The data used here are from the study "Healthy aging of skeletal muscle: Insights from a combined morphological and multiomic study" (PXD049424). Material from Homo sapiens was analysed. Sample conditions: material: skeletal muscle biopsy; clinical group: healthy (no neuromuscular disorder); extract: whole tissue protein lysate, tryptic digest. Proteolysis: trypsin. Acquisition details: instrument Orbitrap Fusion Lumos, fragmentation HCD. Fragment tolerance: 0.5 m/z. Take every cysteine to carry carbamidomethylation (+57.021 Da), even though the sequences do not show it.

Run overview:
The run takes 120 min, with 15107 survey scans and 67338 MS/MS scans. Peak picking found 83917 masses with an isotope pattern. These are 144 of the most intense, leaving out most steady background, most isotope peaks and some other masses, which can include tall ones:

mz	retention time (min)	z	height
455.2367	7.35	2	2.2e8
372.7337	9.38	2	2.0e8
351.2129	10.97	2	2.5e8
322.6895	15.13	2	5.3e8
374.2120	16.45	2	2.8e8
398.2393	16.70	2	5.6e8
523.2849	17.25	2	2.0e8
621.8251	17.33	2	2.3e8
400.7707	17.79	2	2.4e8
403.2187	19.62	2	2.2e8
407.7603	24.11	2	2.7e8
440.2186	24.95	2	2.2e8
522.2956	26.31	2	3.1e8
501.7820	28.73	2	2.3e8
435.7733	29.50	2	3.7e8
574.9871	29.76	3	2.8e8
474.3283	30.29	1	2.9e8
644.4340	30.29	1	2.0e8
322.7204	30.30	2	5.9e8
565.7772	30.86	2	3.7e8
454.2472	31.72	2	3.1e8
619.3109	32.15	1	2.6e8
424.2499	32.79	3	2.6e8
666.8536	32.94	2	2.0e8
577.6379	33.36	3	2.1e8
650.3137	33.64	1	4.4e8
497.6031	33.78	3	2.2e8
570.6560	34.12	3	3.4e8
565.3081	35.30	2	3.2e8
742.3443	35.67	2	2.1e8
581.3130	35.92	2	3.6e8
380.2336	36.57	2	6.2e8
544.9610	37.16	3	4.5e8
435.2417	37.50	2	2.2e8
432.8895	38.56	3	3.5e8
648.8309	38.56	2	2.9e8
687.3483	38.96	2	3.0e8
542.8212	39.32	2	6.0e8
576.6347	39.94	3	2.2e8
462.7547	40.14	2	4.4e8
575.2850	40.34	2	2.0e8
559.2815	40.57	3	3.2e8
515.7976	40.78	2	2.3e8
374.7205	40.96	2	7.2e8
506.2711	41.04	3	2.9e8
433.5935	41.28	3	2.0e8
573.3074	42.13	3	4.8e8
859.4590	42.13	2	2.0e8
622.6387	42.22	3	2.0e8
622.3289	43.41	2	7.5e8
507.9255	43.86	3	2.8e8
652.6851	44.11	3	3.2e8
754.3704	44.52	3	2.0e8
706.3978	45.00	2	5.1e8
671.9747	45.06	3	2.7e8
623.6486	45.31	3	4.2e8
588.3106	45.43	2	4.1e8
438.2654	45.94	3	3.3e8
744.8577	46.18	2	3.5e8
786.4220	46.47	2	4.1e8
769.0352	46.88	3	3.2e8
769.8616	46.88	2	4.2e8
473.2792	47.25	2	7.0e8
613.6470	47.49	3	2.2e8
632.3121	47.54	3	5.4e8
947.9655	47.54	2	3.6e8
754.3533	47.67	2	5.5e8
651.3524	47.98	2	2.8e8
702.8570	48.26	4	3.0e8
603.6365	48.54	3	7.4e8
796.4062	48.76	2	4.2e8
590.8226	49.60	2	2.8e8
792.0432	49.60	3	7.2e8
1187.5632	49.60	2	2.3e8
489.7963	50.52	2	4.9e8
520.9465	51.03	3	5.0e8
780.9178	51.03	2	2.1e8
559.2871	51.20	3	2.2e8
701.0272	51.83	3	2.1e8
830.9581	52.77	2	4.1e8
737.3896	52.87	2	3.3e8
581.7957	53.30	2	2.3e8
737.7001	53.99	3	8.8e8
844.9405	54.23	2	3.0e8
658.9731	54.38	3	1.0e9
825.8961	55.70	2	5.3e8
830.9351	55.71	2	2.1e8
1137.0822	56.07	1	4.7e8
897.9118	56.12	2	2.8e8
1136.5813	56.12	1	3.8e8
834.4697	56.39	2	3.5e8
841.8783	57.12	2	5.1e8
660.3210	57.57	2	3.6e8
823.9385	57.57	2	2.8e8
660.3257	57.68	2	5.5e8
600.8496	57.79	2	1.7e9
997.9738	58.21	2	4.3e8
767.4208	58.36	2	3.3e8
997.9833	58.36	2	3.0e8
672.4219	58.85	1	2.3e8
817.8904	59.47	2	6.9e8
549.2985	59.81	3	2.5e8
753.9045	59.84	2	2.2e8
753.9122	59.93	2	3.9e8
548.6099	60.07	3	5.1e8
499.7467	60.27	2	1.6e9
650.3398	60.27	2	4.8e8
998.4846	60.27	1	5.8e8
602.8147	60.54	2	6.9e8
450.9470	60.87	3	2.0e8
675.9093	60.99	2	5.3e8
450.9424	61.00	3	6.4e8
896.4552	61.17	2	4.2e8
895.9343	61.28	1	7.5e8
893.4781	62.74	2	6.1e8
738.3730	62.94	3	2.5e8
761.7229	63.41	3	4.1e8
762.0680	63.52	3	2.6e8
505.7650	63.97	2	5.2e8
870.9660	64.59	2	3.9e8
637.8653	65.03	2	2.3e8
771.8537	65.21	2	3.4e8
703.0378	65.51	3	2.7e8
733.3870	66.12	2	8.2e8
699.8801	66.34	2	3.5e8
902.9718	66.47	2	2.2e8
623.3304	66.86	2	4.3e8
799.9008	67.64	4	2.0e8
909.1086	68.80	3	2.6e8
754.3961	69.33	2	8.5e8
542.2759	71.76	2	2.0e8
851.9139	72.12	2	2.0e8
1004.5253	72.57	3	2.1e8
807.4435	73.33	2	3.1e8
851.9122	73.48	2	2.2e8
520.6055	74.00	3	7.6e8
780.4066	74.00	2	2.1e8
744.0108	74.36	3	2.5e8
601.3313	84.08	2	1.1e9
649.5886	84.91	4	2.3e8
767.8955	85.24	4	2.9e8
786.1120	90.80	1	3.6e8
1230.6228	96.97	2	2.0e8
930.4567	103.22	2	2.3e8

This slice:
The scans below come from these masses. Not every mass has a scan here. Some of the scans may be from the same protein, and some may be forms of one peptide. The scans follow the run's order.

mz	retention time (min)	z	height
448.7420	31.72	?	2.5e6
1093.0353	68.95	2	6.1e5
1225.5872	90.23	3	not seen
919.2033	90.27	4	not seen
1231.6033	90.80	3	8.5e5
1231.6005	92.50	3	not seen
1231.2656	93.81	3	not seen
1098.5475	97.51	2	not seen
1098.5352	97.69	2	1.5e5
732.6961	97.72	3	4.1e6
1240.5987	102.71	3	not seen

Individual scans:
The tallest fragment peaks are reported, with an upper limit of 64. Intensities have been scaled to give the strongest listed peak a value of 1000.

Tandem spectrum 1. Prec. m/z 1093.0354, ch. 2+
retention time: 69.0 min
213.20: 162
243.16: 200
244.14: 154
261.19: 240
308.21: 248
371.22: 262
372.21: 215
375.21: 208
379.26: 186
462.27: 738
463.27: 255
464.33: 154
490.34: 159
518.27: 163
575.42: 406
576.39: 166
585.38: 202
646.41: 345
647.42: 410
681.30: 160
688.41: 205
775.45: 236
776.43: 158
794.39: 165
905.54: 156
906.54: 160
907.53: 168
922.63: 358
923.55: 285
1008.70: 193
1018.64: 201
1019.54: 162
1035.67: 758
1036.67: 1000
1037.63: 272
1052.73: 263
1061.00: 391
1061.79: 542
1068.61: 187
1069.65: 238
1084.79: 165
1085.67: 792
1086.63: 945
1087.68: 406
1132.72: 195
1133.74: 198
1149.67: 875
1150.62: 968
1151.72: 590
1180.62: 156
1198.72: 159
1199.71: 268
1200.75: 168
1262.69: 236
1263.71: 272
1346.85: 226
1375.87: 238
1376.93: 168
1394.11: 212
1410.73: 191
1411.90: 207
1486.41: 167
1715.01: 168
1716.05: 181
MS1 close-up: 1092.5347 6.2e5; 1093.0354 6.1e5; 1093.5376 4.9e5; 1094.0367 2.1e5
Top hit: KIEFEQFLPM[+15.9949]MQ[+0.9840]AISNNK (prob. 35%) / KIEFEQ[+0.9840]FLPM[+15.9949]MQAISNNK (prob. 25%) / KIEFEQFLPM[+15.9949]MQAISNNK as its M+1 isotope (prob. 20%) / KIEFEQ[+0.9840]FLPMM[+15.9949]QAISNNK (prob. 5%)
Protein: Myosin light chain 1/3, skeletal muscle isoform (MYL1, P05976)
Peak labels, taking the likeliest candidate: 261.19: y_2 | 375.21: y_3 | 462.27: y_4 | 575.42: y_5 | 646.41: y_6 | 906.54: y_8 | 1150.62: y_10 | 1263.71: y_11 | 371.22: b_3 | 647.42: b_5 | 922.63: b_7 | 1035.67: b_8 | 1132.72: b_9 | 243.16: y_2-H2O | 905.54: b_7-NH3 | 1018.64: b_8-NH3 | 1262.69: b_10-NH3 | 490.34: a_4 | 518.27: b_4 or y_9-H2O 2+ | 775.45: y_7 or b_6 | 1410.73: y_12 or b_11 | 463.27: y_4 isotope | 576.39: y_5 isotope | 1019.54: b_8-NH3 isotope | 1151.72: y_10 isotope

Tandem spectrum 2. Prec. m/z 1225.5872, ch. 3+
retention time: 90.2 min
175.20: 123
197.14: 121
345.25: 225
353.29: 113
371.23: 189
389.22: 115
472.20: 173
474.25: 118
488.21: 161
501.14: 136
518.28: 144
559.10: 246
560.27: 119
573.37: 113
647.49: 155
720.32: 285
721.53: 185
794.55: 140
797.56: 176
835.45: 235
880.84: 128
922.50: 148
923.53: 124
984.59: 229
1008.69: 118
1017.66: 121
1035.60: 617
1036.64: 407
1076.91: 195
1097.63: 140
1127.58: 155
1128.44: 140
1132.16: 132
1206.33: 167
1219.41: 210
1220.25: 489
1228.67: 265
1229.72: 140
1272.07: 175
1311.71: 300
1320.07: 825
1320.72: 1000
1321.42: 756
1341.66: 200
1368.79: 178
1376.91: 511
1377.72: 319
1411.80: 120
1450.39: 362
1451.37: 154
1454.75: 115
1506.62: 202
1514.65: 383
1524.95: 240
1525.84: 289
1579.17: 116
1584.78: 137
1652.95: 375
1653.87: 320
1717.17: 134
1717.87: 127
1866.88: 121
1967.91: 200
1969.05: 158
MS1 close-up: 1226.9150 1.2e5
Top hit: KIEFEQFLPMMQAISNNKDQ[-17.0265]ATYEDFVEGLR (prob. 55%) / KIEFEQFLPMMQAISN[-17.0265]NKDQATYEDFVEGLR (prob. 5%) / KIEFEQFLPMMQAISNN[-17.0265]KDQATYEDFVEGLR (prob. 5%)
Same sequence; the site is what is uncertain.
Protein: Myosin light chain 1/3, skeletal muscle isoform (MYL1, P05976), if the peptide is right
Peak labels, taking the likeliest candidate: 175.20: y_1 | 345.25: y_3 | 474.25: y_4 | 573.37: y_5 | 720.32: y_6 | 835.45: y_7 | 1127.58: y_9 | 1228.67: y_10 | 1525.84: y_13 | 1076.91: y_19 2+ | 1272.07: y_22 2+ | 1320.72: y_23 2+ | 880.84: y_23 3+ | 1376.91: y_24 2+ | 1450.39: y_25 2+ | 1514.65: y_26 2+ | 1579.17: y_27 2+ | 1652.95: y_28 2+ | 1717.17: y_29 2+ | 371.23: b_3 | 647.49: b_5 | 922.50: b_7 | 1035.60: b_8 | 797.56: b_13 2+ | 1132.16: y_20-H2O 2+ | 1311.71: y_23-H2O 2+ | 353.29: b_3-H2O | 1017.66: b_8-H2O | 1411.80: b_24-H2O 2+ | 518.28: b_4 or b_8 2+ | 1036.64: b_8 isotope | 1229.72: y_10 isotope

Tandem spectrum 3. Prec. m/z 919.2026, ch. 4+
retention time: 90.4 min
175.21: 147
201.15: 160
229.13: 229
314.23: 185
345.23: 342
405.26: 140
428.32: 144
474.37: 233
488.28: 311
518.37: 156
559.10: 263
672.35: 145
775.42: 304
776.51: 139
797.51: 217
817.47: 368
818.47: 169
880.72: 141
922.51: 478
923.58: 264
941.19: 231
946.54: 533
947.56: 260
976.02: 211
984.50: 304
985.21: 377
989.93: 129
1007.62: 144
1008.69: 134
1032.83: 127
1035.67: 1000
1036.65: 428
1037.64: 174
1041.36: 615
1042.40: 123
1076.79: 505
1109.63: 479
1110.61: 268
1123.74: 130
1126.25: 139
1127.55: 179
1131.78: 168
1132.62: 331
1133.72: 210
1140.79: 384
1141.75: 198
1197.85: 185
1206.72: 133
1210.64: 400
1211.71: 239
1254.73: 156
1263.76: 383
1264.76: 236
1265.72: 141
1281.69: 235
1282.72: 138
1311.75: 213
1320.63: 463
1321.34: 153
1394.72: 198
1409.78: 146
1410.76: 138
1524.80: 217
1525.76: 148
Top hit: unknown

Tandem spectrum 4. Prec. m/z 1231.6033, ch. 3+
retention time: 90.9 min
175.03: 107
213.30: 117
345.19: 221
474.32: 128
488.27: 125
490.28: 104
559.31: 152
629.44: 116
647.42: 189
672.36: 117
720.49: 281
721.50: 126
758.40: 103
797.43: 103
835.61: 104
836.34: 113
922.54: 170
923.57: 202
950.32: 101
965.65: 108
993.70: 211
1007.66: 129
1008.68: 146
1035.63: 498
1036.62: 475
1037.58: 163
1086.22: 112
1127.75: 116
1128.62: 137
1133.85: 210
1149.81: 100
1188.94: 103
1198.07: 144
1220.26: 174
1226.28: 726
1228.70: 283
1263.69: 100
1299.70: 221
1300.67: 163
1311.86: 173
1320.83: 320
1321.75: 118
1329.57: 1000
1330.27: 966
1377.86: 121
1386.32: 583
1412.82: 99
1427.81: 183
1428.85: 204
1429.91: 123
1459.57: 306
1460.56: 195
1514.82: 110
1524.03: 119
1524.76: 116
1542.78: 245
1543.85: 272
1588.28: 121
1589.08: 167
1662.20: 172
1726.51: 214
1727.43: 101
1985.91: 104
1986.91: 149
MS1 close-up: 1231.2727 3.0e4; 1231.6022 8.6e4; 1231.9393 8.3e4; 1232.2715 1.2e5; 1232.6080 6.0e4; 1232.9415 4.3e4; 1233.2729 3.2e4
Top hit: KIEFEQFLPMMQAISN[+0.9840]NKDQATYEDFVEGLR (prob. 35%) / KIEFEQFLPMMQAISNN[+0.9840]KDQATYEDFVEGLR (prob. 25%) / KIEFEQFLPMMQAISNNKDQ[+0.9840]ATYEDFVEGLR (prob. 20%)
Same sequence; the site is what is uncertain.
Protein: Myosin light chain 1/3, skeletal muscle isoform (MYL1, P05976)
Peak labels, taking the likeliest candidate: 345.19: y_3 | 474.32: y_4 | 720.49: y_6 | 835.61: y_7 | 1127.75: y_9 | 1228.70: y_10 | 1299.70: y_11 | 1427.81: y_12 | 1542.78: y_13 | 950.32: y_16 2+ | 1986.91: y_17 | 1086.22: y_19 2+ | 1329.57: y_23 2+ | 1386.32: y_24 2+ | 1459.57: y_25 2+ | 1524.03: y_26 2+ | 1588.28: y_27 2+ | 1662.20: y_28 2+ | 1726.51: y_29 2+ | 647.42: b_5 | 922.54: b_7 | 1035.63: b_8 | 1263.69: b_10 | 797.43: b_13 2+ | 1133.85: b_19 2+ | 1198.07: b_20 2+ | 1524.76: y_13-H2O | 1320.83: y_23-H2O 2+ | 1514.82: y_26-H2O 2+ | 629.44: b_5-H2O | 758.40: b_6-NH3 | 1007.66: a_8 | 721.50: y_6 isotope | 1300.67: y_11 isotope | 1428.85: y_12 isotope | 1543.85: y_13 isotope

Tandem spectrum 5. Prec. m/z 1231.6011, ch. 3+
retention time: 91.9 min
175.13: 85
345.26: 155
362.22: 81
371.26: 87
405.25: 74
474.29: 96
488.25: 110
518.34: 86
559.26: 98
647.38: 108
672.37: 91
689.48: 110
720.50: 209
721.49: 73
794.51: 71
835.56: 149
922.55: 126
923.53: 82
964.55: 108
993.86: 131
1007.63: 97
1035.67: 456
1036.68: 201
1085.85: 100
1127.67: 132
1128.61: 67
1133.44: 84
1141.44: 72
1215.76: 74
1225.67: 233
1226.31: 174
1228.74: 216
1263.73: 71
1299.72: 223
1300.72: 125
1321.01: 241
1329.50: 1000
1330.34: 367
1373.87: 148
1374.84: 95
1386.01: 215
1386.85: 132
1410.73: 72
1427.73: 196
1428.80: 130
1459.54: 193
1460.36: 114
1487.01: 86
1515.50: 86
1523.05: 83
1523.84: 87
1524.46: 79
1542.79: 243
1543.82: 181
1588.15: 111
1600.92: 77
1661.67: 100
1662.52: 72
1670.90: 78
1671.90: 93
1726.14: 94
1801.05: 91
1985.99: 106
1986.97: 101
Top hit: KIEFEQFLPMMQAISN[+0.9840]NKDQATYEDFVEGLR (prob. 35%) / KIEFEQFLPMMQAISNN[+0.9840]KDQATYEDFVEGLR (prob. 35%) / KIEFEQFLPMMQ[+0.9840]AISNNKDQATYEDFVEGLR (prob. 10%) / KIEFEQFLPMMQAISNNKDQ[+0.9840]ATYEDFVEGLR (prob. 10%)
Same sequence; the site is what is uncertain.
Protein: Myosin light chain 1/3, skeletal muscle isoform (MYL1, P05976)
Peak labels, taking the likeliest candidate: 175.13: y_1 | 345.26: y_3 | 474.29: y_4 | 720.50: y_6 | 835.56: y_7 | 964.55: y_8 | 1127.67: y_9 | 1228.74: y_10 | 1299.72: y_11 | 1427.73: y_12 | 1542.79: y_13 | 1670.90: y_14 | 993.86: y_17 2+ | 1215.76: y_21 2+ | 1329.50: y_23 2+ | 1523.84: y_26 2+ | 1588.15: y_27 2+ | 1661.67: y_28 2+ | 371.26: b_3 | 518.34: b_4 | 647.38: b_5 | 922.55: b_7 | 1035.67: b_8 | 1263.73: b_10 | 1410.73: y_12-NH3 | 1007.63: a_8 | 1225.67: p-H2O 3+ | 721.49: y_6 isotope | 923.53: b_7 isotope | 1036.68: b_8 isotope | 1128.61: y_9 isotope | 1300.72: y_11 isotope | 1428.80: y_12 isotope | 1543.82: y_13 isotope | 1671.90: y_14 isotope

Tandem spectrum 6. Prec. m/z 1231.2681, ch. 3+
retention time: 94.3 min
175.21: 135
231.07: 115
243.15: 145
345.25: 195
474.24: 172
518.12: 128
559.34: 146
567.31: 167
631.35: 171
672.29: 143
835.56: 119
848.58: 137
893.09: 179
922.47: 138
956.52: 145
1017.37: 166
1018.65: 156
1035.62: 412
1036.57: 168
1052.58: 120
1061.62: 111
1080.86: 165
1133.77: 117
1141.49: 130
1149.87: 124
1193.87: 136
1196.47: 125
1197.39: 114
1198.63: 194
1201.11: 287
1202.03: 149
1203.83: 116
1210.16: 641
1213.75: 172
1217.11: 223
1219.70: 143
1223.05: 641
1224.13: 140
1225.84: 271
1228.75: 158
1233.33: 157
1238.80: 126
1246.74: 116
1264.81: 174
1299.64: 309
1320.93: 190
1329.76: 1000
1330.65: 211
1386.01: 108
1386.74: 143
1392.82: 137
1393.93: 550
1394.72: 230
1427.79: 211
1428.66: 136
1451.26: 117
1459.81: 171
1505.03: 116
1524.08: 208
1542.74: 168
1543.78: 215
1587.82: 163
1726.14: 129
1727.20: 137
Top hit: KIEFEQFLPMMQAISNNKDQATYEDFVEGLR (prob. 90%)
Protein: Myosin light chain 1/3, skeletal muscle isoform (MYL1, P05976)
Peak labels: 175.21: y_1 | 345.25: y_3 | 474.24: y_4 | 835.56: y_7 | 1228.75: y_10 | 1299.64: y_11 | 1427.79: y_12 | 1542.74: y_13 | 893.09: y_15 2+ | 1149.87: y_20 2+ | 1386.01: y_24 2+ | 1587.82: y_27 2+ | 1726.14: y_29 2+ | 922.47: b_7 | 1035.62: b_8 | 1018.65: b_8-NH3 | 1246.74: b_10-NH3 | 1036.57: b_8 isotope | 1428.66: y_12 isotope

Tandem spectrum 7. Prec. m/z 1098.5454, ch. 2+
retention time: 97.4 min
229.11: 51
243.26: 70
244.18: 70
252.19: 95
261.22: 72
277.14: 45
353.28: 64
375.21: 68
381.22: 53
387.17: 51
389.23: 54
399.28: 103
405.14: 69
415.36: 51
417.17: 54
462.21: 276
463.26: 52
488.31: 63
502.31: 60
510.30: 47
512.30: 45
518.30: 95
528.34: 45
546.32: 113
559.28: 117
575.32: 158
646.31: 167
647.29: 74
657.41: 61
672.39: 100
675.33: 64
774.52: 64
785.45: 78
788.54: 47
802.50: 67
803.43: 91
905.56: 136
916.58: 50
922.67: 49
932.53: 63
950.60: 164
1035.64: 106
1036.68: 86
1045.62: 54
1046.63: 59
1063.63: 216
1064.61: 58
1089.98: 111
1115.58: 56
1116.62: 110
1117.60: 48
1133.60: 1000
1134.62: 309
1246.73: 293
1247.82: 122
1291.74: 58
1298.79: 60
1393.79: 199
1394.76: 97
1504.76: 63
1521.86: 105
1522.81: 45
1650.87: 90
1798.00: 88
Top hit: [+27.9949]-KIEFEQFLPMMQAISNNK (prob. 90%)
Protein: Myosin light chain 1/3, skeletal muscle isoform (MYL1, P05976)
Peak labels: 261.22: y_2 | 375.21: y_3 | 462.21: y_4 | 575.32: y_5 | 774.52: y_7 | 905.56: y_8 | 1133.60: y_10 | 1246.73: y_11 | 1393.79: y_12 | 1521.86: y_13 | 1650.87: y_14 | 1798.00: y_15 | 399.28: b_3 | 546.32: b_4 | 675.33: b_5 | 803.43: b_6 | 950.60: b_7 | 1063.63: b_8 | 1291.74: b_10 | 243.26: y_2-H2O | 244.18: y_2-NH3 | 1115.58: y_10-H2O | 1116.62: y_10-NH3 | 1504.76: y_13-NH3 | 252.19: b_2-H2O | 381.22: b_3-H2O | 528.34: b_4-H2O | 657.41: b_5-H2O | 785.45: b_6-H2O | 932.53: b_7-H2O | 1045.62: b_8-H2O | 1046.63: b_8-NH3 | 518.30: a_4 | 922.67: a_7 | 1035.64: a_8 | 646.31: y_6 or b_10 2+ | 463.26: y_4 isotope | 1064.61: b_8 isotope | 1117.60: y_10-NH3 isotope | 1134.62: y_10 isotope | 1247.82: y_11 isotope | 1394.76: y_12 isotope

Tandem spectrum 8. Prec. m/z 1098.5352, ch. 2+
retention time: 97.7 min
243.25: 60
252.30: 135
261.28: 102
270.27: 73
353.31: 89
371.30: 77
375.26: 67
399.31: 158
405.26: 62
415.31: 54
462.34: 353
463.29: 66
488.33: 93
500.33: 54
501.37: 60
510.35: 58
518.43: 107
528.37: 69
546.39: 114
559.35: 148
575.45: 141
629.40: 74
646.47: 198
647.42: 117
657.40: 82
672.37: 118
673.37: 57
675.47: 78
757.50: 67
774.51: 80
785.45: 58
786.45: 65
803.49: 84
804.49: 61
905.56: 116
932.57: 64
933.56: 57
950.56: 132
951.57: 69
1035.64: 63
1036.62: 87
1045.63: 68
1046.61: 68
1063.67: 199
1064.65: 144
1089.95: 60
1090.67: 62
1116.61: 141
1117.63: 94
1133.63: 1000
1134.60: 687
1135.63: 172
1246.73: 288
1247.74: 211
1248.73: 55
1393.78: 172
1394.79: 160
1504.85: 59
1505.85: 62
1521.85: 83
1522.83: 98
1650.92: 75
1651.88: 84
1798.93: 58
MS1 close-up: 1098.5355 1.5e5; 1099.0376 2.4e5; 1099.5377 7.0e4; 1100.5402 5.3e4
Same precursor as scan 7 and at about the same time. Shared peaks include that scan's y_5, y_7, y_8, y_10, y_11, y_12, y_13 and y_14.
Top hit: [+27.9949]-KIEFEQFLPMMQAISNNK (prob. 85%)
Protein: Myosin light chain 1/3, skeletal muscle isoform (MYL1, P05976)
Peak labels: 261.28: y_2 | 375.26: y_3 | 462.34: y_4 | 575.45: y_5 | 646.47: y_6 | 774.51: y_7 | 905.56: y_8 | 1036.62: y_9 | 1133.63: y_10 | 1246.73: y_11 | 1393.78: y_12 | 1521.85: y_13 | 1650.92: y_14 | 270.27: b_2 | 399.31: b_3 | 546.39: b_4 | 675.47: b_5 | 803.49: b_6 | 950.56: b_7 | 1063.67: b_8 | 243.25: y_2-H2O | 629.40: y_6-NH3 | 757.50: y_7-NH3 | 1116.61: y_10-NH3 | 1504.85: y_13-NH3 | 252.30: b_2-H2O | 528.37: b_4-H2O | 657.40: b_5-H2O | 785.45: b_6-H2O | 786.45: b_6-NH3 | 932.57: b_7-H2O | 1045.63: b_8-H2O | 1046.61: b_8-NH3 | 371.30: a_3 | 518.43: a_4 | 1035.64: a_8 | 1522.83: a_12 | 463.29: y_4 isotope | 951.57: b_7 isotope | 1064.65: b_8 isotope | 1117.63: y_10-NH3 isotope | 1134.60: y_10 isotope | 1247.74: y_11 isotope | 1394.79: y_12 isotope | 1505.85: y_13-NH3 isotope | 1651.88: y_14 isotope

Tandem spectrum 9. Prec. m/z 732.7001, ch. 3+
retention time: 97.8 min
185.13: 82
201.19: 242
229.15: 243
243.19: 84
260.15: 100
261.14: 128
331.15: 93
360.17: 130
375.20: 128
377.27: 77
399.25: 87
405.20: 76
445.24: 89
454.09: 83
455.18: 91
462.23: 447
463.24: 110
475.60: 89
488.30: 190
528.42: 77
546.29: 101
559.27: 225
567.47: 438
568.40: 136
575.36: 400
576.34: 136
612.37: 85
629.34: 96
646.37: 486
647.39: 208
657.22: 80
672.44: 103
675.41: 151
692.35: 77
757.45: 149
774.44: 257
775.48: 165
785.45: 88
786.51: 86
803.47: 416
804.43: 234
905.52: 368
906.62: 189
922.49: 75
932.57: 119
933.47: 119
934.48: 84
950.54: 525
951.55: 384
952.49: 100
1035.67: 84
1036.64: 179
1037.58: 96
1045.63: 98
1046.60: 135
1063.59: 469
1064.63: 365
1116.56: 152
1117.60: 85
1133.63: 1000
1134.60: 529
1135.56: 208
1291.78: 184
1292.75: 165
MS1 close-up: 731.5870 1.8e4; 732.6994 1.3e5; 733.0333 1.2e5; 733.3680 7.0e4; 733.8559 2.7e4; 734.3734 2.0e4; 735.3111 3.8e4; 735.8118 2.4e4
Same neutral mass as scan 7, in a different charge state and at about the same time. Shared peaks include scan 7's b_10, y_2, y_3, y_4, y_5, y_7, y_8 and y_10.
Top hit: [+27.9949]-KIEFEQFLPMMQAISNNK (prob. 75%)
Protein: Myosin light chain 1/3, skeletal muscle isoform (MYL1, P05976), if the peptide is right
Peak labels: 261.14: y_2 | 375.20: y_3 | 462.23: y_4 | 575.36: y_5 | 774.44: y_7 | 905.52: y_8 | 1036.64: y_9 | 1133.63: y_10 | 567.47: y_10 2+ | 399.25: b_3 | 546.29: b_4 | 675.41: b_5 | 803.47: b_6 | 950.54: b_7 | 1063.59: b_8 | 1291.78: b_10 | 243.19: y_2-H2O | 445.24: y_4-NH3 | 629.34: y_6-NH3 | 757.45: y_7-NH3 | 1116.56: y_10-NH3 | 528.42: b_4-H2O | 785.45: b_6-H2O | 932.57: b_7-H2O | 933.47: b_7-NH3 | 1045.63: b_8-H2O | 1046.60: b_8-NH3 | 922.49: a_7 | 646.37: y_6 or b_10 2+ | 463.24: y_4 isotope | 576.34: y_5 isotope | 775.48: y_7 isotope | 804.43: b_6 isotope | 906.62: y_8 isotope | 934.48: b_7-NH3 isotope | 951.55: b_7 isotope | 1037.58: y_9 isotope | 1064.63: b_8 isotope | 1117.60: y_10-NH3 isotope | 1134.60: y_10 isotope | 1292.75: b_10 isotope

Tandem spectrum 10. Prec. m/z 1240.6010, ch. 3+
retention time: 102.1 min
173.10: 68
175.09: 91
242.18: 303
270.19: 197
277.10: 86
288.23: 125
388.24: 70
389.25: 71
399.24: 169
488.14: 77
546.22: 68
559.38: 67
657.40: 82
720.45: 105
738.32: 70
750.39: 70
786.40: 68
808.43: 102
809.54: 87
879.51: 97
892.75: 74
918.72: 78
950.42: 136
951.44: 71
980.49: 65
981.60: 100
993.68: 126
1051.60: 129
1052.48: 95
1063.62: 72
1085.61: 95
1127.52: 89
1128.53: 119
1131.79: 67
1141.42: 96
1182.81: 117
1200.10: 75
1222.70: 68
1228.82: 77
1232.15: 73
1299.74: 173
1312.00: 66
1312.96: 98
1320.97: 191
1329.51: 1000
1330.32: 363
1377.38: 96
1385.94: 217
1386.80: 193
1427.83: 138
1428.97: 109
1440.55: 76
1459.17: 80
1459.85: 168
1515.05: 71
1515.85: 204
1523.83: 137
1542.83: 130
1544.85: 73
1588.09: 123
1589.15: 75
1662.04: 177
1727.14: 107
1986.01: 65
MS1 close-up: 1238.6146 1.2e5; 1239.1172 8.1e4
Compared with scan 6, the neutral mass is about 28.00 Da heavier. Shared peaks include that scan's y_1, y_11, y_12, y_13, y_24 2+ and y_27 2+. Shifted by that mass: scan 6's b_7 to 950.42, b_8 to 1063.62.
Top hit: K[+27.9949]IEFEQFLPMMQAISNNKDQATYEDFVEGLR (prob. 75%) / [+27.9949]-KIEFEQFLPMMQAISNNKDQATYEDFVEGLR (prob. 10%)
Same sequence; the site is what is uncertain.
Protein: Myosin light chain 1/3, skeletal muscle isoform (MYL1, P05976)
Peak labels, taking the likeliest candidate: 175.09: y_1 | 288.23: y_2 | 173.10: y_3 2+ | 720.45: y_6 | 1127.52: y_9 | 1299.74: y_11 | 1427.83: y_12 | 1542.83: y_13 | 1986.01: y_17 | 993.68: y_17 2+ | 1085.61: y_19 2+ | 1329.51: y_23 2+ | 1385.94: y_24 2+ | 1459.17: y_25 2+ | 1588.09: y_27 2+ | 270.19: b_2 | 399.24: b_3 | 546.22: b_4 | 950.42: b_7 | 1063.62: b_8 | 657.40: b_5-H2O | 786.40: b_6-NH3 | 242.18: a_2 | 1182.81: b_30 3+ or y_30-H2O 3+ | 951.44: b_7 isotope | 1428.97: y_12 isotope

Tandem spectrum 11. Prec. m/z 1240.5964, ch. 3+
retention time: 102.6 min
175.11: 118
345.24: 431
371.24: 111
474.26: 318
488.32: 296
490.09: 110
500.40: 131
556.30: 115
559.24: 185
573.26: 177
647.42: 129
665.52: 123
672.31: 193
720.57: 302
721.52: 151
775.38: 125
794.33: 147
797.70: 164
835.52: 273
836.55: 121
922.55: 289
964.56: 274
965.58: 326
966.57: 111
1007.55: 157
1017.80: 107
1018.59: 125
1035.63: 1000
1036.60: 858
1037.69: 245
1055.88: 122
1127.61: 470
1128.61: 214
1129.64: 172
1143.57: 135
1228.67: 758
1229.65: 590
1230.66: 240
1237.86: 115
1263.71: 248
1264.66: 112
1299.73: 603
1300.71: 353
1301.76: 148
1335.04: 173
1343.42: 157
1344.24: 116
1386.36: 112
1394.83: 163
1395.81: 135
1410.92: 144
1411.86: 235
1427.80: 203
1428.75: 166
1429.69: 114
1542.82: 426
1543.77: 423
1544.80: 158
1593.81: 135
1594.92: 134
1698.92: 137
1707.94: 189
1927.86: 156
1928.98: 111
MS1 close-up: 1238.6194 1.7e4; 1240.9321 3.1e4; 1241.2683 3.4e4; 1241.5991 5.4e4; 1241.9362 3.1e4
Compared with scan 6, this peptide measures about 27.98 Da heavier. The peaks in common include that scan's y_1, y_3, y_4, y_7, y_10, y_11, y_12 and y_13.
Top hit: KIEFEQFLPMMQAISNNK[+27.9949]DQATYEDFVEGLR (prob. 65%) / KIEFEQFLPMMQAIS[+27.9949]NNKDQATYEDFVEGLR (prob. 25%)
Same sequence; the site is what is uncertain.
Protein: Myosin light chain 1/3, skeletal muscle isoform (MYL1, P05976)
Peak labels, taking the likeliest candidate: 175.11: y_1 | 345.24: y_3 | 474.26: y_4 | 720.57: y_6 | 835.52: y_7 | 964.56: y_8 | 1127.61: y_9 | 1228.67: y_10 | 1299.73: y_11 | 1427.80: y_12 | 1542.82: y_13 | 1698.92: y_14 | 1007.55: y_17 2+ | 672.31: y_17 3+ | 1343.42: y_23 2+ | 371.24: b_3 | 647.42: b_5 | 775.38: b_6 | 922.55: b_7 | 1035.63: b_8 | 1263.71: b_10 | 1394.83: b_11 | 1593.81: b_13 | 797.70: b_13 2+ | 556.30: y_5-NH3 | 500.40: b_4-H2O | 1018.59: b_8-NH3 | 1237.86: b_21-H2O 2+ | 1707.94: b_29-H2O 2+ | 721.52: y_6 isotope | 836.55: y_7 isotope | 1128.61: y_9 isotope | 1229.65: y_10 isotope | 1264.66: b_10 isotope | 1300.71: y_11 isotope | 1395.81: b_11 isotope | 1428.75: y_12 isotope | 1543.77: y_13 isotope | 1594.92: b_13 isotope

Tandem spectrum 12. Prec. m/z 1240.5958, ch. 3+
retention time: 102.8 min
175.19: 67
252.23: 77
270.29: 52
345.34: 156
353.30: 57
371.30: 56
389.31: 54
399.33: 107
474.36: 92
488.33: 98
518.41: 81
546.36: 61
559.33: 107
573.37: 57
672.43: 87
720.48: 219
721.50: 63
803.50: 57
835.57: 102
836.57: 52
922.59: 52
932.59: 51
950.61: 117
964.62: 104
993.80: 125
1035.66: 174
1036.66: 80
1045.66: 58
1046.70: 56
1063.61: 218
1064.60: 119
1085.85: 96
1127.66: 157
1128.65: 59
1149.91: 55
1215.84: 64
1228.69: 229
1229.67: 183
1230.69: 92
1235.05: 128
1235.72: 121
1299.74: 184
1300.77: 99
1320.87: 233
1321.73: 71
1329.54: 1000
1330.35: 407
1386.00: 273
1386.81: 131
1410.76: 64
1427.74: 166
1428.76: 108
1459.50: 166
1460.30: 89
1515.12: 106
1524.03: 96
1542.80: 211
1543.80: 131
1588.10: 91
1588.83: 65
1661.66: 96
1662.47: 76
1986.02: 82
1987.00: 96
Top hit: [+27.9949]-KIEFEQFLPMMQAISNNKDQATYEDFVEGLR (prob. 45%) / K[+27.9949]IEFEQFLPMMQAISNNKDQATYEDFVEGLR (prob. 40%)
Same sequence; the site is what is uncertain.
Protein: Myosin light chain 1/3, skeletal muscle isoform (MYL1, P05976)
Peak labels, taking the likeliest candidate: 175.19: y_1 | 345.34: y_3 | 474.36: y_4 | 573.37: y_5 | 720.48: y_6 | 835.57: y_7 | 964.62: y_8 | 1127.66: y_9 | 1228.69: y_10 | 1299.74: y_11 | 1427.74: y_12 | 1542.80: y_13 | 1986.02: y_17 | 993.80: y_17 2+ | 1085.85: y_19 2+ | 1149.91: y_20 2+ | 1329.54: y_23 2+ | 1386.00: y_24 2+ | 1459.50: y_25 2+ | 1588.10: y_27 2+ | 1661.66: y_28 2+ | 399.33: b_3 | 546.36: b_4 | 803.50: b_6 | 950.61: b_7 | 1063.61: b_8 | 1410.76: y_12-NH3 | 252.23: b_2-H2O | 932.59: b_7-H2O | 1045.66: b_8-H2O | 371.30: a_3 | 518.41: a_4 | 922.59: a_7 | 1035.66: a_8 | 1235.05: p-H2O 3+ | 721.50: y_6 isotope | 836.57: y_7 isotope | 1064.60: b_8 isotope | 1128.65: y_9 isotope | 1229.67: y_10 isotope | 1300.77: y_11 isotope | 1428.76: y_12 isotope | 1543.80: y_13 isotope | 1987.00: y_17 isotope

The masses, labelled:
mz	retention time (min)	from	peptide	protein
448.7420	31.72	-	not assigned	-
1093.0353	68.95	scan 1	KIEFEQFLPM[+15.9949]MQ[+0.9840]AISNNK (modification uncertain)	MYL1
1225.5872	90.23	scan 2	KIEFEQFLPMMQAISNNKDQ[-17.0265]ATYEDFVEGLR (uncertain)	MYL1, if the peptide is right
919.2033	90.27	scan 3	not assigned	-
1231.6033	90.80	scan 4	KIEFEQFLPMMQAISN[+0.9840]NKDQATYEDFVEGLR (site uncertain)	MYL1
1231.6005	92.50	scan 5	KIEFEQFLPMMQAISN[+0.9840]NKDQATYEDFVEGLR (site uncertain)	MYL1
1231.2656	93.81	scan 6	KIEFEQFLPMMQAISNNKDQATYEDFVEGLR	MYL1
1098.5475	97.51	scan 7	[+27.9949]-KIEFEQFLPMMQAISNNK	MYL1
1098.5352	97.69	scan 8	[+27.9949]-KIEFEQFLPMMQAISNNK	MYL1
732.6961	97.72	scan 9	[+27.9949]-KIEFEQFLPMMQAISNNK (uncertain)	MYL1, if the peptide is right
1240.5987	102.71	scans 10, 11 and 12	K[+27.9949]IEFEQFLPMMQAISNNKDQATYEDFVEGLR (site uncertain)	MYL1

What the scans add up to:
- Scans 1, 4, 5, 6, 7, 8, 10, 11 and 12: 2 peptides of Myosin light chain 1/3, skeletal muscle isoform (MYL1, P05976). These scans cover residues 107-137 of its 194 residues. Scans 2 and 9 may belong here too.